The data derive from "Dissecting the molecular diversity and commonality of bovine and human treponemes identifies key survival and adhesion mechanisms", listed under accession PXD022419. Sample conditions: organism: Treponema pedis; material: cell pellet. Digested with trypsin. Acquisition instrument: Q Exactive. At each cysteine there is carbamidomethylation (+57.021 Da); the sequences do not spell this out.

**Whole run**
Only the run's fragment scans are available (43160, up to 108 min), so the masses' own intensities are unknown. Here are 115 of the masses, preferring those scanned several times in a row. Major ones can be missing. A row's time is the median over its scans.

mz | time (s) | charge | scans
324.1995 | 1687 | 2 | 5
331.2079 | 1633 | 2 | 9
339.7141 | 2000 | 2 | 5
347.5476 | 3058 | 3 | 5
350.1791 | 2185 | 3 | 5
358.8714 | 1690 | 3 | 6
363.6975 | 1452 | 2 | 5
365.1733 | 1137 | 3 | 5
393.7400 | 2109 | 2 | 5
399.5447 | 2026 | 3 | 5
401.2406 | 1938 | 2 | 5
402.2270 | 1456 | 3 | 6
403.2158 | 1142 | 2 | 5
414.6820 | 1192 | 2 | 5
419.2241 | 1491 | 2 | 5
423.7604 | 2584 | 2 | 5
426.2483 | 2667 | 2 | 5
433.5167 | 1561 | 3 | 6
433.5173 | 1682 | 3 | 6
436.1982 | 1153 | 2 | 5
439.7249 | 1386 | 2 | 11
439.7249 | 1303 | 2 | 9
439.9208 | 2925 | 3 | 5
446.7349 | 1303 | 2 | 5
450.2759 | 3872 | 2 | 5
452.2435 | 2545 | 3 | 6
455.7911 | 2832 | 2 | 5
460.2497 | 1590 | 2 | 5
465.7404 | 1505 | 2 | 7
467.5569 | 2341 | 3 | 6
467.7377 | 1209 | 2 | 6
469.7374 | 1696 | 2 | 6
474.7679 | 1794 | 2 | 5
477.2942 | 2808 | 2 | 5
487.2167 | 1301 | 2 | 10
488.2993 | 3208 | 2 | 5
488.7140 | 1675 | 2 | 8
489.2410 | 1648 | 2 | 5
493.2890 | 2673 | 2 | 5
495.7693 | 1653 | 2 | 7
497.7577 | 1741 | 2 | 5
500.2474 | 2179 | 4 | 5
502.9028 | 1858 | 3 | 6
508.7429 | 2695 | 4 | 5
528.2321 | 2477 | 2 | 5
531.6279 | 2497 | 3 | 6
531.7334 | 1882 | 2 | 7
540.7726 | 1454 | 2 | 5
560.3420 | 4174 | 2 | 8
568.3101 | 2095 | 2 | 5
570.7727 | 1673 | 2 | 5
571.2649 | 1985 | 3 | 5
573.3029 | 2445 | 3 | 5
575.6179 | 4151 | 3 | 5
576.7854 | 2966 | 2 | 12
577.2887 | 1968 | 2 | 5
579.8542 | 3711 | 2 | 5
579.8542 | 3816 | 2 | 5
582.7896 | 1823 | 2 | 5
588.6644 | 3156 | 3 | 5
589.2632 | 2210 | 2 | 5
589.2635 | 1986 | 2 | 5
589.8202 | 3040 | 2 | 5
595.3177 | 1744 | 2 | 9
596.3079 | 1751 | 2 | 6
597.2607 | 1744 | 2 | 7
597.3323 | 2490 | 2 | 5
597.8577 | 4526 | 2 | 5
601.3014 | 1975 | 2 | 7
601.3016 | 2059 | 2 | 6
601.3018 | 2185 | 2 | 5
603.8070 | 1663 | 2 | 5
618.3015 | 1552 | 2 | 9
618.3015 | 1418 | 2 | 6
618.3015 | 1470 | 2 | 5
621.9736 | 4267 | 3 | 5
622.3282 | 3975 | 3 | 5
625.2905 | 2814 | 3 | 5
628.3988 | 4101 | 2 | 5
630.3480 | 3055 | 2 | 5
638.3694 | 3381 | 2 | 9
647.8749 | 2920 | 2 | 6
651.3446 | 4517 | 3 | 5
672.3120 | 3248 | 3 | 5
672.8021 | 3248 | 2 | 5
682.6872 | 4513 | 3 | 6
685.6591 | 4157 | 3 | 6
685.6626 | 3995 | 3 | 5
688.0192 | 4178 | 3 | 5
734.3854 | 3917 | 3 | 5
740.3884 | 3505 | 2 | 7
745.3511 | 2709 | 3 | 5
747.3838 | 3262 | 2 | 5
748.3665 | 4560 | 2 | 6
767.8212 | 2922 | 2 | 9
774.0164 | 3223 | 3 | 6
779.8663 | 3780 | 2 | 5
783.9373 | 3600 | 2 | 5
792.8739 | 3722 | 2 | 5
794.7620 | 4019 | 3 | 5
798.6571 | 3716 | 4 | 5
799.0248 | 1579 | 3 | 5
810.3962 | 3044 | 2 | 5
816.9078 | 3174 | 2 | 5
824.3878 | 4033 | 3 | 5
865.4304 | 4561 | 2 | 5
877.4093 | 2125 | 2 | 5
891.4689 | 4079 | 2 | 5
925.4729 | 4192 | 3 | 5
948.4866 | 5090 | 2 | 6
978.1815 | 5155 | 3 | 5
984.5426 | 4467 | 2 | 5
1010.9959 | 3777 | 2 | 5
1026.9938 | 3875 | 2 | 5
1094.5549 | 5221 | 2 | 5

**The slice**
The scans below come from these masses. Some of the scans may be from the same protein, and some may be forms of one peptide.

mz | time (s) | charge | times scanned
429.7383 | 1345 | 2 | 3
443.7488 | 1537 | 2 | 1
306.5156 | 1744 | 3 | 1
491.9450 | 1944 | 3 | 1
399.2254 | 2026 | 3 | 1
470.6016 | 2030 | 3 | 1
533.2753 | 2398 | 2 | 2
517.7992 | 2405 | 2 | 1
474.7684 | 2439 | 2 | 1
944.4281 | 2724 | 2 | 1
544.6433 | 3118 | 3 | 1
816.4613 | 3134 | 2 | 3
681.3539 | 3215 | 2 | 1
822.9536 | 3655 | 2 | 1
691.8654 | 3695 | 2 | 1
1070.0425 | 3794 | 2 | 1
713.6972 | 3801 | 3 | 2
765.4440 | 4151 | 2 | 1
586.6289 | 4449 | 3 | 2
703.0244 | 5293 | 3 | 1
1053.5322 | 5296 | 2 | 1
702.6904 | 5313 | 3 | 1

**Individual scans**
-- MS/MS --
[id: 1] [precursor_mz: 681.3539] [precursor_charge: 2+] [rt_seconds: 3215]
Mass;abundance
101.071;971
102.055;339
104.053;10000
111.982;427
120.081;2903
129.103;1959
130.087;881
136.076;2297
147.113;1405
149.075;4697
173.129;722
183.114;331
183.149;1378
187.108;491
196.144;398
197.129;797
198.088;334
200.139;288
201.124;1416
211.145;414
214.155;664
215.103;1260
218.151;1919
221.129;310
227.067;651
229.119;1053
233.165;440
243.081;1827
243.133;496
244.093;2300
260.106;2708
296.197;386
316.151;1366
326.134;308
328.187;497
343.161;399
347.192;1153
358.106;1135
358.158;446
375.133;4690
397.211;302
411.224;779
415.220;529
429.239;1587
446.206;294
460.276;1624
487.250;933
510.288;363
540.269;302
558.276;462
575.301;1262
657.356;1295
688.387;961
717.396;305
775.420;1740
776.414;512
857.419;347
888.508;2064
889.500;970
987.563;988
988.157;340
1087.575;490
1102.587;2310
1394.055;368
Matched peaks:
101.071	Q immonium
102.055	E immonium
104.053	M immonium
129.103	y_1-H2O
130.087	y_1-NH3
147.113	y_1
187.108	int(DV-CO)
200.139	y_2-H2O
201.124	y_2-NH3
215.103	int(DV)
218.151	y_2
229.119	int(LD)
243.081	b_2-NH3
243.133	int(LE)
244.093	int(QD)
260.106	b_2
316.151	int(SLD)
328.187	int(DVL)
343.161	int(QDV)
347.192	y_3
358.106	b_3-NH3
358.158	int(DLE)
375.133	b_3
415.220	int(DVLS)
460.276	y_4
558.276	y_5-NH3
575.301	y_5
688.387	y_6
775.420	y_7
888.508	y_8
987.563	y_9
Rank 1: MQDVLSLDLEAK
Certainty: 99%
From: V-type ATP synthase subunit D (atpD, S6A4A5, Treponema pedis)

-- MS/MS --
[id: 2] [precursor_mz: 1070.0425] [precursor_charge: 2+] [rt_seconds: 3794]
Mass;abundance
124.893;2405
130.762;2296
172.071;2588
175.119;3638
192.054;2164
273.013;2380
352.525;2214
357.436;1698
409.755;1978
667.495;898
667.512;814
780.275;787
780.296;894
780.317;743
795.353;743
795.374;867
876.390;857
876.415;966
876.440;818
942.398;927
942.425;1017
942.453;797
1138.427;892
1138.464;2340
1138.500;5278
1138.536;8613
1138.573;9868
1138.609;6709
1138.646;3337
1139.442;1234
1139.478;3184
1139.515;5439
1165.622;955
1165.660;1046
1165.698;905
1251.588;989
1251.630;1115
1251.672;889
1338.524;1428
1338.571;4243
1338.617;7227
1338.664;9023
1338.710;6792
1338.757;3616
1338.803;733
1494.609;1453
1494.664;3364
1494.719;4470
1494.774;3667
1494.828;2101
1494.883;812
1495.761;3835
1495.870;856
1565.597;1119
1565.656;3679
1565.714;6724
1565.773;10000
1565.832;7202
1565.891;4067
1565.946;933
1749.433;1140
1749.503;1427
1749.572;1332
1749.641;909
Matched peaks:
175.119	y_1
795.353	y_7
942.425	y_8
1138.536	y_10
1251.630	y_11
1338.664	y_12
1494.774	y_14
1565.773	y_15
Rank 1: TSTGNIAGVSIPVFSGAEFER
Certainty: 90%
From: V-type ATP synthase subunit D (atpD, S6A4A5, Treponema pedis)

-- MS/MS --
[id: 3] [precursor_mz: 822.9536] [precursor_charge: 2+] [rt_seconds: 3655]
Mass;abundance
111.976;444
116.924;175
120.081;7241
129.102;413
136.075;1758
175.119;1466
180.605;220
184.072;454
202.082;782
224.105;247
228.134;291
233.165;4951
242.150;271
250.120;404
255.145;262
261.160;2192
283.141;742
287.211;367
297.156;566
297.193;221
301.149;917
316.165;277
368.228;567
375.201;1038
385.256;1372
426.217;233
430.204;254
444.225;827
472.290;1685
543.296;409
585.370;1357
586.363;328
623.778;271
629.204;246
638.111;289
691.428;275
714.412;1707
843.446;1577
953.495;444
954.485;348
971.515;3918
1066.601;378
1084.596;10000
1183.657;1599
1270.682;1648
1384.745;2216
Matched peaks:
120.081	F immonium
175.119	y_1
184.072	int(NS-H2O)
202.082	int(NS)
228.134	int(LN)
233.165	a_2
242.150	int(LQ)
261.160	b_2
283.141	int(NSV-H2O)
301.149	int(NSV)
368.228	y_3-NH3
375.201	b_3
385.256	y_3
444.225	b_4-H2O
472.290	y_4
543.296	b_5-H2O
585.370	y_5
714.412	y_6
843.446	y_7
953.495	y_8-H2O
954.485	y_8-NH3
971.515	y_8
1066.601	y_9-H2O
1084.596	y_9
1183.657	y_10
1270.682	y_11
1384.745	y_12
Rank 1: FLNSVLQEELSPIR
Certainty: 99%
From: Tryptophan--tRNA ligase (TPE_2235, S6A8Z9, Treponema pedis)

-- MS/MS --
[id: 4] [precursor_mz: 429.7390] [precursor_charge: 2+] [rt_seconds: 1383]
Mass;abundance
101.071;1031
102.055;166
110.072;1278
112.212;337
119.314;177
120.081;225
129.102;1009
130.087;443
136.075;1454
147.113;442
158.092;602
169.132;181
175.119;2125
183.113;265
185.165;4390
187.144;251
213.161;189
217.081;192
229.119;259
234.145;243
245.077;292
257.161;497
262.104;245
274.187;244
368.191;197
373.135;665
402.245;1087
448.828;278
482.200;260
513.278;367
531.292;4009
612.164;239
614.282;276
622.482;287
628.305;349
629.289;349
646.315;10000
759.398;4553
Matched peaks:
101.071	Q immonium
102.055	E immonium
158.092	y_1-NH3
175.119	y_1
185.165	a_2
213.161	b_2
217.081	int(DE-CO)
229.119	int(LD)
245.077	int(DE)
257.161	y_2-NH3
274.187	y_2
373.135	int(DEQ)
402.245	y_3
513.278	y_4-H2O
531.292	y_4
628.305	y_5-H2O
629.289	y_5-NH3
646.315	y_5
759.398	y_6
Rank 1: VLDEQVR
Certainty: 99%
From: V-type ATP synthase subunit D (atpD, S6A4A5, Treponema pedis)

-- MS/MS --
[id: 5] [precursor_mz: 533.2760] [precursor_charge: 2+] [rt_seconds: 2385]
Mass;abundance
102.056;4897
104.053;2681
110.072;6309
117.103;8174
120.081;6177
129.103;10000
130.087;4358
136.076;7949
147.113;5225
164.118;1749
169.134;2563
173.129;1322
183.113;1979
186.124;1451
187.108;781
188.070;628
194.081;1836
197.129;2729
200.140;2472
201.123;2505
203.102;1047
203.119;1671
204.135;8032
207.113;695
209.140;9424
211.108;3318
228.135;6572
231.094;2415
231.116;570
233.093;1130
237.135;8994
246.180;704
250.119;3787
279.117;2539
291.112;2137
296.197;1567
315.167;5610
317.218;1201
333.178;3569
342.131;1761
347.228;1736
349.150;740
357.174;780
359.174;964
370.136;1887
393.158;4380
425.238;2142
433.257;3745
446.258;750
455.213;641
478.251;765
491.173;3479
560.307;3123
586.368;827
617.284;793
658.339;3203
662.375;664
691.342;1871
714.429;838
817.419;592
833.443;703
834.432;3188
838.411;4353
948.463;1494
Matched peaks:
102.056	E immonium
104.053	M immonium
120.081	F immonium
129.103	y_1-H2O
130.087	y_1-NH3
147.113	y_1
186.124	y_2-H2O
187.108	y_2-NH3
200.140	a_2
204.135	y_2
211.108	b_2-NH3
228.135	b_2
315.167	y_3-H2O
333.178	y_3
359.174	int(MNI)
393.158	int(FMN)
446.258	y_4
560.307	y_5
691.342	y_6
838.411	y_7
948.463	y_8-H2O
Rank 1: VQFMNIEGK
Certainty: 99%
From: Peptide deformylase (def, S5ZXH2, Treponema pedis)

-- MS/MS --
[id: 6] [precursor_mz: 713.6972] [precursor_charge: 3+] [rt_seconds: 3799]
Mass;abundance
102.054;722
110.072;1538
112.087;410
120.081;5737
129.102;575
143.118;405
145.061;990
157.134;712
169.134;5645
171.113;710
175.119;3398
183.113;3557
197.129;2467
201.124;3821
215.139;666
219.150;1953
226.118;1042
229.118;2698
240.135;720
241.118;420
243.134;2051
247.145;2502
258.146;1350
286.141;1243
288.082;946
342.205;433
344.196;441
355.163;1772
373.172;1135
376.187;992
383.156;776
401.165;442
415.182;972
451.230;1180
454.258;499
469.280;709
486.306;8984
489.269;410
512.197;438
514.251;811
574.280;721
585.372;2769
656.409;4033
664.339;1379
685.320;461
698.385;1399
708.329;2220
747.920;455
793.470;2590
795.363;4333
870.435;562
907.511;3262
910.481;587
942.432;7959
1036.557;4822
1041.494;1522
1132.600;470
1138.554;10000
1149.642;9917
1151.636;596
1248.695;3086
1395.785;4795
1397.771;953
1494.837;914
The same neutral mass as scan 2, in a different charge state and at about the same time. Recurring here: scan 2's y_1, y_7, y_8 and y_10.
Matched peaks:
102.054	E immonium
112.087	R-NH3 immonium
120.081	F immonium
175.119	y_1
226.118	y_3++
344.196	int(PVF)
451.230	y_3
574.280	b_6
685.320	b_8-NH3
708.329	y_6
795.363	y_7
870.435	b_10-H2O
942.432	y_8
1041.494	y_9
1138.554	y_10
Rank 1: TSTGNIAGVSIPVFSGAEFER
Certainty: 90%
From: V-type ATP synthase subunit D (atpD, S6A4A5, Treponema pedis)

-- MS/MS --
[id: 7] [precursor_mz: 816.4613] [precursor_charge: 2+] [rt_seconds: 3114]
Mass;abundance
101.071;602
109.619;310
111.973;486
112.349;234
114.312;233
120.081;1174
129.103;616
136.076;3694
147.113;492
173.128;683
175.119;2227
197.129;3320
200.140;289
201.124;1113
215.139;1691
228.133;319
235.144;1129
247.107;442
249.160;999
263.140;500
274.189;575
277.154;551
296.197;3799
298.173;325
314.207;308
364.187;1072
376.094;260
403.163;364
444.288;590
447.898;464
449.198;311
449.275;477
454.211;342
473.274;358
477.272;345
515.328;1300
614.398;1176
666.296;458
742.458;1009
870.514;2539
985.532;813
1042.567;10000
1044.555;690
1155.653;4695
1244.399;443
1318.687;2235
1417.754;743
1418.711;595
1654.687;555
Matched peaks:
101.071	Q immonium
136.076	Y immonium
173.128	int(TV-CO)
175.119	y_1
197.129	b_2-H2O
200.140	int(QV-CO)
201.124	int(TV)
215.139	b_2
228.133	int(QV)
235.144	int(VY-CO)
249.160	int(YL-CO)
263.140	int(VY)
274.189	y_2
277.154	int(YL)
296.197	b_3-H2O
314.207	b_3
364.187	int(TVY)
444.288	y_4
449.275	a_4
477.272	b_4
515.328	y_5
614.398	y_6
742.458	y_7
870.514	y_8
985.532	y_9
1042.567	y_10
1155.653	y_11
Rank 1: ITVYLGDQQVAAVVR
Certainty: 99%
From: V-type ATP synthase subunit D (atpD, S6A4A5, Treponema pedis)

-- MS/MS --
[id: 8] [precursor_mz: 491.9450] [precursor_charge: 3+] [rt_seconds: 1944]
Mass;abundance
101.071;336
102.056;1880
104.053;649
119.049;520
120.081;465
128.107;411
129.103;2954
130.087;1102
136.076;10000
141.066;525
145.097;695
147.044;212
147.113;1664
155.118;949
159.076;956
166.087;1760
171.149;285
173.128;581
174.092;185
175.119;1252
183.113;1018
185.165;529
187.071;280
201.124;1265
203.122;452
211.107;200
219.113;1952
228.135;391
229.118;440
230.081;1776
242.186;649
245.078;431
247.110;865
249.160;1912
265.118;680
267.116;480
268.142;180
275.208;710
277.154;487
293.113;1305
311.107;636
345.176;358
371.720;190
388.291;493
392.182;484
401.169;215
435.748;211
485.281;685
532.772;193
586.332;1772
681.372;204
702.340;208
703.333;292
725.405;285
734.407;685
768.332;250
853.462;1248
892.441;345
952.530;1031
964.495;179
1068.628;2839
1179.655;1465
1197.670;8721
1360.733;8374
Matched peaks:
101.071	Q immonium
102.056	E immonium
136.076	Y immonium
175.119	y_1
201.124	int(EV-CO)
211.107	int(EV-H2O)
228.135	int(VQ)
229.118	int(EV)
249.160	a_2
265.118	int(YE-CO)
277.154	b_2
293.113	int(YE)
371.720	y_6++
392.182	int(YEV)
435.748	y_7++
485.281	y_8++
586.332	y_5
725.405	y_6-NH3
853.462	y_7-NH3
952.530	y_8-NH3
1068.628	y_9
1179.655	y_10-H2O
1197.670	y_10
1360.733	y_11
Rank 1: IYEVVQRPSNIR
Certainty: 99%
From: Peptide deformylase (def, S5ZXH2, Treponema pedis)

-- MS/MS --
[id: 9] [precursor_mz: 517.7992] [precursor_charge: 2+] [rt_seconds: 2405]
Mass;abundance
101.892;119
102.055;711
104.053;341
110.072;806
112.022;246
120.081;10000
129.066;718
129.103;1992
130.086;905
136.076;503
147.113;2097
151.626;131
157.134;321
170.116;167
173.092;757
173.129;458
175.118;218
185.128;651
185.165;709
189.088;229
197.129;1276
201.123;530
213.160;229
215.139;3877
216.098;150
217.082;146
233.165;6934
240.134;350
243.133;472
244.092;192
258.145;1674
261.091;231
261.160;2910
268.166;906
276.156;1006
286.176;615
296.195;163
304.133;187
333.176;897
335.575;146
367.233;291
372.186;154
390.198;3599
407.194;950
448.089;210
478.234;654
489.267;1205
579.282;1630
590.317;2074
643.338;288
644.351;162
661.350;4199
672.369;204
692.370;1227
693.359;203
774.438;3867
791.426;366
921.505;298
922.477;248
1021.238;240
Matched peaks:
102.055	E immonium
120.081	F immonium
129.103	y_1-H2O
130.086	y_1-NH3
147.113	y_1
157.134	int(IA-CO)
173.092	int(AT)
173.129	int(TV-CO)
185.128	int(IA)
201.123	int(TV)
233.165	a_2
244.092	int(GGE)
258.145	y_2-H2O
261.160	b_2
268.166	int(IAT-H2O)
276.156	y_2
286.176	int(IAT)
333.176	y_3
372.186	y_4-H2O
390.198	y_4
489.267	y_5
590.317	y_6
643.338	y_7-H2O
661.350	y_7
774.438	y_8
921.505	y_9
Rank 1: LFIATVGGEK
Certainty: 99%
From: Peptide deformylase (def, S5ZXH2, Treponema pedis)

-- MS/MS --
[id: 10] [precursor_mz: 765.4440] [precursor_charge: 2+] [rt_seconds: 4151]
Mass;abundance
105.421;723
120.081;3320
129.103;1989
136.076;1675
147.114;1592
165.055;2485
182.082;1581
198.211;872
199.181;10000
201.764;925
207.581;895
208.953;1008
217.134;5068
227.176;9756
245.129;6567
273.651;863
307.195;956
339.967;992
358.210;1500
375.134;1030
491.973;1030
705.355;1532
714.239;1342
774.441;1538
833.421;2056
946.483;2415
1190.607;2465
Matched peaks:
120.081	F immonium
129.103	y_1-H2O
147.114	y_1
199.181	a_2
217.134	int(PF-CO)
227.176	b_2
245.129	int(PF)
358.210	int(LPF)
375.134	int(NEM)
705.355	y_6
833.421	y_7
1190.607	y_10
Rank 1: LLLPFIQANEMLK
Certainty: 90%
From: ABC transporter (TPE_1805, S6A8R3, Treponema pedis)

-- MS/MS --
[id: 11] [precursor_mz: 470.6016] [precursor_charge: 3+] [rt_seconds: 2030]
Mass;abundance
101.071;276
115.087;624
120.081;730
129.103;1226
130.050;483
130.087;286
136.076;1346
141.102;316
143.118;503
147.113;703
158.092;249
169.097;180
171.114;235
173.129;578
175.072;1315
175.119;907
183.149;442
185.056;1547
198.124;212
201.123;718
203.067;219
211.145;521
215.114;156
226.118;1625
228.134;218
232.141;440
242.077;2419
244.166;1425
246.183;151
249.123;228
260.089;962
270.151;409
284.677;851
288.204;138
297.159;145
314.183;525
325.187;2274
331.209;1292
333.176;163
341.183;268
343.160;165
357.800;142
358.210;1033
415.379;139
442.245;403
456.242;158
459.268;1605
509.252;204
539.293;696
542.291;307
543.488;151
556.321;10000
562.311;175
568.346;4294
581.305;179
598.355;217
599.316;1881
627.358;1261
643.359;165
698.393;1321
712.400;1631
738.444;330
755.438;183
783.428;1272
Matched peaks:
101.071	Q immonium
141.102	int(AP-CO)
143.118	int(GI-CO)
158.092	y_1-NH3
169.097	int(AP)
171.114	int(GI)
175.119	y_1
198.124	int(PQ-CO)
215.114	y_2-NH3
226.118	int(PQ)
228.134	int(QV)
232.141	y_2
270.151	y_5-NH3++
297.159	int(APQ)
314.183	y_6++
325.187	int(PQV)
331.209	y_3
343.160	int(DGIG)
442.245	y_4-NH3
459.268	y_4
539.293	y_5-NH3
542.291	b_5
556.321	y_5
581.305	b_6-H2O
599.316	b_6
627.358	y_6
698.393	y_7
712.400	b_7
Rank 1: KQDGIGLAAPQVGR
Certainty: 99%
From: Peptide deformylase (def, S5ZXH2, Treponema pedis)

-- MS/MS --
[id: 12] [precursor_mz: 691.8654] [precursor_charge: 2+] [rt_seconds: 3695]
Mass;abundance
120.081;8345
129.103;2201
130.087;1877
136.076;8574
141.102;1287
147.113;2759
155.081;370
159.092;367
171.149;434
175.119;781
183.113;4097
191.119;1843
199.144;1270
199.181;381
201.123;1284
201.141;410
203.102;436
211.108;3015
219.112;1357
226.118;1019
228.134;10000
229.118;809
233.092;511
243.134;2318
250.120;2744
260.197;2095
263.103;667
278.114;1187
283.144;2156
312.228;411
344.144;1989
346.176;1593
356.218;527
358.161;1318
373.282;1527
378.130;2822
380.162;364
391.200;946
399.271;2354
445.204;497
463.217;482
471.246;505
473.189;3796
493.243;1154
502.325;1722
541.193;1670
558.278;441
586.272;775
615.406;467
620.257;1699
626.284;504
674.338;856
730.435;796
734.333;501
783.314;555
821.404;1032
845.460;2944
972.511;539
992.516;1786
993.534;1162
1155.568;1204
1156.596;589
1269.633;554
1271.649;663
Matched peaks:
120.081	F immonium
129.103	y_1-H2O
130.087	y_1-NH3
136.076	Y immonium
147.113	y_1
201.123	int(DI-CO)
211.108	b_2-NH3
228.134	b_2
229.118	int(DI)
243.134	int(IE)
250.120	int(NY-CO)
260.197	y_2
263.103	int(FD)
278.114	int(NY)
344.144	int(DDI)
356.218	int(IEL)
358.161	int(DIE)
373.282	y_3
378.130	int(FDD)
391.200	b_3
471.246	int(DIEL)
473.189	int(DDIE)
502.325	y_4
541.193	int(YFDD)
615.406	y_5
730.435	y_6
845.460	y_7
992.516	y_8
1269.633	y_10
Rank 1: INYFDDIELIK
Certainty: 99%
From: Tryptophan--tRNA ligase (TPE_2235, S6A8Z9, Treponema pedis)

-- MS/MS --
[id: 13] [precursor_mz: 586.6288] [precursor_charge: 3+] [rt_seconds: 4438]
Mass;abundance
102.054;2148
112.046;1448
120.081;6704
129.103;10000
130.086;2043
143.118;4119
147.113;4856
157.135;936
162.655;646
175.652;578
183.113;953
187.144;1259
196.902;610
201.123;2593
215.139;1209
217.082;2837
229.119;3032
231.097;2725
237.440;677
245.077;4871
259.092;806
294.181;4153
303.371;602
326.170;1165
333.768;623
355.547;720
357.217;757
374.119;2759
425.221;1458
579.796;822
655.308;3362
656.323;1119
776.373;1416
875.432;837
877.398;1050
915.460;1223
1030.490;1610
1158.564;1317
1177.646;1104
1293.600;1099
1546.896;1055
Matched peaks:
102.054	E immonium
120.081	F immonium
129.103	y_1-H2O
130.086	y_1-NH3
147.113	y_1
201.123	a_2
229.119	b_2
294.181	y_2
374.119	int(DEE)
425.221	y_3
579.796	y_9++
655.308	y_5
915.460	y_7
1030.490	y_8
1158.564	y_9
Rank 1: IDEELKDFITEMFK
Certainty: 99%
From: Peptide deformylase (def, S5ZXH2, Treponema pedis)

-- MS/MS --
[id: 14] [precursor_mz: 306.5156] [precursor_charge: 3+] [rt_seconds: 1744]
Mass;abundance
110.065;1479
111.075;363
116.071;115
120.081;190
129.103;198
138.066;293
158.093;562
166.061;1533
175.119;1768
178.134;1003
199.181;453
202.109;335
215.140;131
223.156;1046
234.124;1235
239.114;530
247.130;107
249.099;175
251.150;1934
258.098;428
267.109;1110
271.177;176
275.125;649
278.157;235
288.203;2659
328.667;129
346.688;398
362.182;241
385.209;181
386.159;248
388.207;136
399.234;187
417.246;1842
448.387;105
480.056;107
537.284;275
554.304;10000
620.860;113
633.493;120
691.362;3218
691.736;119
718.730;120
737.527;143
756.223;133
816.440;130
Matched peaks:
158.093	y_1-NH3
175.119	y_1
199.181	a_2
239.114	int(HE-CO)
247.130	int(HH-CO)
249.099	int(HE-H2O)
251.150	b_4++
267.109	int(HE)
271.177	y_2-NH3
275.125	int(HH)
288.203	y_2
388.207	int(LHH)
399.234	y_3-H2O
417.246	y_3
554.304	y_4
691.362	y_5
Rank 1: LLHHELR
Certainty: 99%
From: V-type ATP synthase subunit D (atpD, S6A4A5, Treponema pedis)

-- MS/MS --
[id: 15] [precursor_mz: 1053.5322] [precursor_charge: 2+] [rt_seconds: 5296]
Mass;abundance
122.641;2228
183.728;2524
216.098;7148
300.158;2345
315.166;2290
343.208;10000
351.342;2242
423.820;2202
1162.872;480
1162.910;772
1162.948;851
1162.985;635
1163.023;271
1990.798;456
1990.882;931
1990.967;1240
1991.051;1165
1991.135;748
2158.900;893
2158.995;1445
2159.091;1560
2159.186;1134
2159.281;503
Matched peaks:
216.098	b_2
300.158	int(EVA)
315.166	b_3
343.208	y_3
Rank 1: TNVIEVALDYLSCGIDPAR
Certainty: 60%
From: Tryptophan--tRNA ligase (TPE_2235, S6A8Z9, Treponema pedis), if the peptide is right

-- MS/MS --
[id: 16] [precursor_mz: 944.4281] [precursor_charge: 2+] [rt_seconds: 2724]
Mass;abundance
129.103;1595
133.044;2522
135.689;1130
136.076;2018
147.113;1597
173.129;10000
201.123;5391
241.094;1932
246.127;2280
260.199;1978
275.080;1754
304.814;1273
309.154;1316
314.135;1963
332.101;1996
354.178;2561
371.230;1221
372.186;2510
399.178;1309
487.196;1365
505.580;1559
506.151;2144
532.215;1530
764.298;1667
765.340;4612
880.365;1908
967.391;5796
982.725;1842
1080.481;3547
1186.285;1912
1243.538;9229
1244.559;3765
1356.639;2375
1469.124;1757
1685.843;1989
Matched peaks:
129.103	y_1-H2O
133.044	C(cam) immonium
136.076	Y immonium
147.113	y_1
173.129	a_2
201.123	b_2
260.199	y_2
275.080	int(NC)
332.101	int(GNC)
354.178	b_4-H2O
371.230	y_3-H2O
372.186	b_4
506.151	int(SCEE)
532.215	b_5
765.340	y_6
880.365	y_7
967.391	y_8
1080.481	y_9
1243.538	y_10
1356.639	y_11
Rank 1: SLGNCIYISDSCEEIK
Certainty: 99%
From: Tryptophan--tRNA ligase (TPE_2235, S6A8Z9, Treponema pedis)

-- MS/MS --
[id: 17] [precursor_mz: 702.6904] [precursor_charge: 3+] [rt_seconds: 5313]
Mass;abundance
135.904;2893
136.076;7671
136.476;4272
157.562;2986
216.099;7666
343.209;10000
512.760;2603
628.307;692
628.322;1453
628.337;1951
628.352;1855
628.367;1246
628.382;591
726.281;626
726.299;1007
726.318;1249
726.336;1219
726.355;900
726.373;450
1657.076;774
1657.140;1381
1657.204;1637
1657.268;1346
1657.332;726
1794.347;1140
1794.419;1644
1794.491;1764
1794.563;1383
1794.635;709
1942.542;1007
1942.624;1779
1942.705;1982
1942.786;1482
Matched peaks:
136.076	Y immonium
216.099	b_2
343.209	y_3
628.337	y_6
Rank 1: TNVIEVALDYLSCGIDPAR
Certainty: 45%
From: Tryptophan--tRNA ligase (TPE_2235, S6A8Z9, Treponema pedis), if the peptide is right

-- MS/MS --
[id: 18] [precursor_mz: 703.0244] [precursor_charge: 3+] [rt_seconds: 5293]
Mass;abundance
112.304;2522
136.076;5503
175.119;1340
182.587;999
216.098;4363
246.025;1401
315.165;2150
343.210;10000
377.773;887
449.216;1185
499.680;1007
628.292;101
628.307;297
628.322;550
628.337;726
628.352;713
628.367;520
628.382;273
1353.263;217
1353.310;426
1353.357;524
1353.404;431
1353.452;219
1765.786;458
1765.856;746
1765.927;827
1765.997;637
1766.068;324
Matched peaks:
136.076	Y immonium
175.119	y_1
216.098	b_2
315.165	b_3
343.210	y_3
628.337	y_6
Rank 1: TNVIEVALDYLSCGIDPAR isolated at M+1
Certainty: 75%
From: Tryptophan--tRNA ligase (TPE_2235, S6A8Z9, Treponema pedis), if the peptide is right

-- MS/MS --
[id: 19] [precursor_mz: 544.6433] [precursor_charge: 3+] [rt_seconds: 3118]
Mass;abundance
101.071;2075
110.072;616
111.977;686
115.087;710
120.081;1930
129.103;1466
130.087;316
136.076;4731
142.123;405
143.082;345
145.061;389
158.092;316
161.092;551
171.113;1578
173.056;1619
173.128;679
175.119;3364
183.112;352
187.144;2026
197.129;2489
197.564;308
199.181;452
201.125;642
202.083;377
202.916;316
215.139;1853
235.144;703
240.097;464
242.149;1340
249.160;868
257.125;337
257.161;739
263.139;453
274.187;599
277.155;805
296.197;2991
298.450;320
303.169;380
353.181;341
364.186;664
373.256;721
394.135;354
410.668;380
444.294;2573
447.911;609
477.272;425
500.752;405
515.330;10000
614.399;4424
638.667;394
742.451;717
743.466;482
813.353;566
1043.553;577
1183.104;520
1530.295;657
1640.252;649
Same neutral mass as scan 7, in a different charge state and at about the same time. The peaks in common include that scan's b_2, b_4, y_1, y_2, y_4, y_5, y_6 and y_7.
Matched peaks:
101.071	Q immonium
115.087	int(AA-CO)
136.076	Y immonium
143.082	int(AA)
145.061	int(GD-CO)
158.092	y_1-NH3
171.113	int(LG)
173.056	int(GD)
173.128	int(TV-CO)
175.119	y_1
183.112	int(TV-H2O)
187.144	a_2
197.129	b_2-H2O
201.125	int(TV)
215.139	b_2
235.144	int(VY-CO)
242.149	int(VAA)
249.160	int(YL-CO)
257.125	int(QQ)
257.161	y_2-NH3
263.139	int(VY)
274.187	y_2
277.155	int(YL)
296.197	b_3-H2O
364.186	int(TVY)
373.256	y_3
444.294	y_4
477.272	b_4
515.330	y_5
614.399	y_6
742.451	y_7
Rank 1: ITVYLGDQQVAAVVR
Certainty: 99%
From: V-type ATP synthase subunit D (atpD, S6A4A5, Treponema pedis)

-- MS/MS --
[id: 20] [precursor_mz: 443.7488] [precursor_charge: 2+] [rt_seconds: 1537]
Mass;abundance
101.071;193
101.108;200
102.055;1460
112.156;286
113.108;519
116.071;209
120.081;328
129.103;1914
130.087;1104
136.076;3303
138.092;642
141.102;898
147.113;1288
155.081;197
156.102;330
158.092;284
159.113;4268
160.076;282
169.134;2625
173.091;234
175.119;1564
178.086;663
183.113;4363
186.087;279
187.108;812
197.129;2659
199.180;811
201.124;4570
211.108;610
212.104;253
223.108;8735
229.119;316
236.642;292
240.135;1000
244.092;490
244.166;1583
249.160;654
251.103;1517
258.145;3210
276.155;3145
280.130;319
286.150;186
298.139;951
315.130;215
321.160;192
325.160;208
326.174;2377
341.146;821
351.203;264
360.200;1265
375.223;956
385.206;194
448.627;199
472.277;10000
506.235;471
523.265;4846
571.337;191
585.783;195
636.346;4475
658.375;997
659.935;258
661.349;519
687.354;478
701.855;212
Matched peaks:
101.108	K immonium
102.055	a_1
129.103	y_1-H2O
130.087	y_1-NH3
147.113	y_1
201.124	a_2
211.108	b_2-H2O
229.119	b_2
236.642	y_4++
258.145	y_2-H2O
276.155	y_2
298.139	b_3-H2O
326.174	int(PVE)
375.223	y_3
472.277	y_4
658.375	y_6
Rank 1: EVSVPVEK
Certainty: 95%
From: Peptide deformylase (def, S5ZXH2, Treponema pedis)

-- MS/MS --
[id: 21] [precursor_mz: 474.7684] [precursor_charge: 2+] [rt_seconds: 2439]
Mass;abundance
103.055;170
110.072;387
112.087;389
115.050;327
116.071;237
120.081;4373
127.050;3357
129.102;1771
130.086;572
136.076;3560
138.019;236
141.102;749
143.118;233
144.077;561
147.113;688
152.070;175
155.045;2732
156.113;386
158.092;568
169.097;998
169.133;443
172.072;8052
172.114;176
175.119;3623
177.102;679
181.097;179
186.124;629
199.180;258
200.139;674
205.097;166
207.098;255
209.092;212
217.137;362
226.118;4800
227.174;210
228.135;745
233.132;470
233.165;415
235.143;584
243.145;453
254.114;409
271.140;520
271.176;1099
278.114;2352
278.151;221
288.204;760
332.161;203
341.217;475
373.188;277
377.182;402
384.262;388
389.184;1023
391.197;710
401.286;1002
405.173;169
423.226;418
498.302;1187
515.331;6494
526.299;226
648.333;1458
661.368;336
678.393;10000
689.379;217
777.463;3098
Matched peaks:
112.087	R-NH3 immonium
136.076	Y immonium
144.077	a_2
155.045	b_2-NH3
158.092	y_1-NH3
172.072	b_2
175.119	y_1
199.180	int(LL-CO)
200.139	int(NL-CO)
227.174	int(LL)
228.135	int(NL)
243.145	a_3
254.114	b_3-NH3
271.140	b_3
271.176	y_2-NH3
278.114	int(YN)
288.204	y_2
341.217	int(NLL)
377.182	int(NVY)
384.262	y_3-NH3
391.197	int(YNL)
401.286	y_3
498.302	y_4-NH3
515.331	y_4
661.368	y_5-NH3
678.393	y_5
777.463	y_6
Rank 1: GNVYNLLR
Certainty: 99%
From: NAD-dependent epimerase/dehydratase family protein (gne, A0A0B7GSC4, Treponema phagedenis)

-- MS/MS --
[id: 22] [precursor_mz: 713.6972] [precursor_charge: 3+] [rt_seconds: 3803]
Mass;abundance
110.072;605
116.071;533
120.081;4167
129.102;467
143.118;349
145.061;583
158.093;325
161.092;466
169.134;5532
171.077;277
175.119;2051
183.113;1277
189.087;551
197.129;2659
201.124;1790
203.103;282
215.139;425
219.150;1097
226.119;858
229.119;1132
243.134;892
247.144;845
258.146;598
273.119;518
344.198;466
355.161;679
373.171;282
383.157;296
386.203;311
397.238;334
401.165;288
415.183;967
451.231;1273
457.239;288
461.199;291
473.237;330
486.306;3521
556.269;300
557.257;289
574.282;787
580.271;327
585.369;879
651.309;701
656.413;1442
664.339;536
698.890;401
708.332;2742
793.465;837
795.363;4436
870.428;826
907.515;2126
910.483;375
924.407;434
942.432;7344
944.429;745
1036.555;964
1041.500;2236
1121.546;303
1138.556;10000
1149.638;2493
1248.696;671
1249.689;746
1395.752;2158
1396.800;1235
The same precursor as scan 6 and at about the same time. The peaks in common include scan 6's y_1, y_3, y_3++, y_6, y_7, y_8, y_9 and y_10.
Matched peaks:
120.081	F immonium
145.061	int(SG)
158.093	y_1-NH3
161.092	a_2
169.134	int(PV-CO)
171.077	b_2-H2O
175.119	y_1
183.113	int(SI-H2O)
189.087	b_2
197.129	int(PV)
201.124	int(SI)
219.150	int(VF-CO)
226.119	y_3++
247.144	int(VF)
273.119	int(TGN)
344.198	int(PVF)
386.203	int(TGNI)
451.231	y_3
461.199	b_5
556.269	b_6-H2O
557.257	b_6-NH3
574.282	b_6
580.271	y_4
651.309	y_5
708.332	y_6
795.363	y_7
870.428	b_10-H2O
942.432	y_8
1041.500	y_9
1138.556	y_10
Rank 1: TSTGNIAGVSIPVFSGAEFER
Certainty: 99%
From: V-type ATP synthase subunit D (atpD, S6A4A5, Treponema pedis)

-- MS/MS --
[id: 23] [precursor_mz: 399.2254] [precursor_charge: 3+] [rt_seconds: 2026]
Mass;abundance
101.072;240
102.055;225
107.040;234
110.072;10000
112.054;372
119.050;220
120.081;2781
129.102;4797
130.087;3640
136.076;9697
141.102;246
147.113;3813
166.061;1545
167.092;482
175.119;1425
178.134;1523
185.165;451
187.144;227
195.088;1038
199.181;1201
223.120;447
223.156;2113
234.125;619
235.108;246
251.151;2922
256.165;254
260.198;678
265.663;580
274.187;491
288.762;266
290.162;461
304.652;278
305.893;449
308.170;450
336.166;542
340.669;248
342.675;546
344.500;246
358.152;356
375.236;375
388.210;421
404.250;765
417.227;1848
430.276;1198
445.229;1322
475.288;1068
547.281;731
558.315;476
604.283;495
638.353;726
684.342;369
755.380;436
Matched peaks:
110.072	H immonium
129.102	y_1-H2O
130.087	y_1-NH3
136.076	Y immonium
147.113	y_1
167.092	int(GH-CO)
195.088	int(GH)
223.156	a_2
235.108	int(YA)
251.151	b_2
260.198	y_2
308.170	int(HIG)
358.152	int(GHY)
388.210	y_7++
404.250	y_4
445.229	int(HIGH)
475.288	y_5
558.315	b_5
638.353	y_6
Rank 1: LHIGHYAGSLK
Certainty: 99%
From: Tryptophan--tRNA ligase (TPE_2235, S6A8Z9, Treponema pedis)

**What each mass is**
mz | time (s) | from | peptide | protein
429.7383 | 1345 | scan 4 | VLDEQVR | atpD
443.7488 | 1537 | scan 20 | EVSVPVEK | def
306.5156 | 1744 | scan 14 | LLHHELR | atpD
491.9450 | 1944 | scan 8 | IYEVVQRPSNIR | def
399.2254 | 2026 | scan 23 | LHIGHYAGSLK | Tryptophan--tRNA ligase (S6A8Z9)
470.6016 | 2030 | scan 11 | KQDGIGLAAPQVGR | def
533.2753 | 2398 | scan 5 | VQFMNIEGK | def
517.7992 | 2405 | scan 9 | LFIATVGGEK | def
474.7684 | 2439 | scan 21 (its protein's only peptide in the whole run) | GNVYNLLR | gne (rests on one peptide)
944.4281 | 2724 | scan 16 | SLGNCIYISDSCEEIK | Tryptophan--tRNA ligase (S6A8Z9)
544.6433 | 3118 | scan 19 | ITVYLGDQQVAAVVR | atpD
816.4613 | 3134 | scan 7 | ITVYLGDQQVAAVVR | atpD
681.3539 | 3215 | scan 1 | MQDVLSLDLEAK | atpD
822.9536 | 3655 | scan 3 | FLNSVLQEELSPIR | Tryptophan--tRNA ligase (S6A8Z9)
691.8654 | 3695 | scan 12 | INYFDDIELIK | Tryptophan--tRNA ligase (S6A8Z9)
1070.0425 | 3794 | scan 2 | TSTGNIAGVSIPVFSGAEFER | atpD
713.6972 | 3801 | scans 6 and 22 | TSTGNIAGVSIPVFSGAEFER | atpD
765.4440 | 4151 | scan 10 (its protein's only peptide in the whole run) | LLLPFIQANEMLK | ABC transporter (S6A8R3) (rests on one peptide)
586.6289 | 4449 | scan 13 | IDEELKDFITEMFK | def
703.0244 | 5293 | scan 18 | TNVIEVALDYLSCGIDPAR isolated at M+1 (uncertain) | Tryptophan--tRNA ligase (S6A8Z9), if the peptide is right
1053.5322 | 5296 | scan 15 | TNVIEVALDYLSCGIDPAR (uncertain) | Tryptophan--tRNA ligase (S6A8Z9), if the peptide is right
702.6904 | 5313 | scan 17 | TNVIEVALDYLSCGIDPAR (only a guess) | Tryptophan--tRNA ligase (S6A8Z9), if the peptide is right

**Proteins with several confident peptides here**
- Scans 1, 2, 4, 6, 7, 14, 19 and 22: 5 peptides of V-type ATP synthase subunit D (atpD, S6A4A5, Treponema pedis). These scans cover residues 84-104, 123-148 and 172-186 of its 203 residues.
- Scans 3, 12, 16 and 23: 4 peptides of Tryptophan--tRNA ligase (TPE_2235, S6A8Z9, Treponema pedis). These scans cover residues 20-30, 210-225, 294-307 and 348-358 of its 363 residues. Scans 15, 17 and 18 may belong here too.
- Scans 5, 8, 9, 11, 13 and 20: 6 peptides of Peptide deformylase (def, S5ZXH2, Treponema pedis). These scans cover residues 8-29, 33-46, 50-59 and 87-107 of its 161 residues.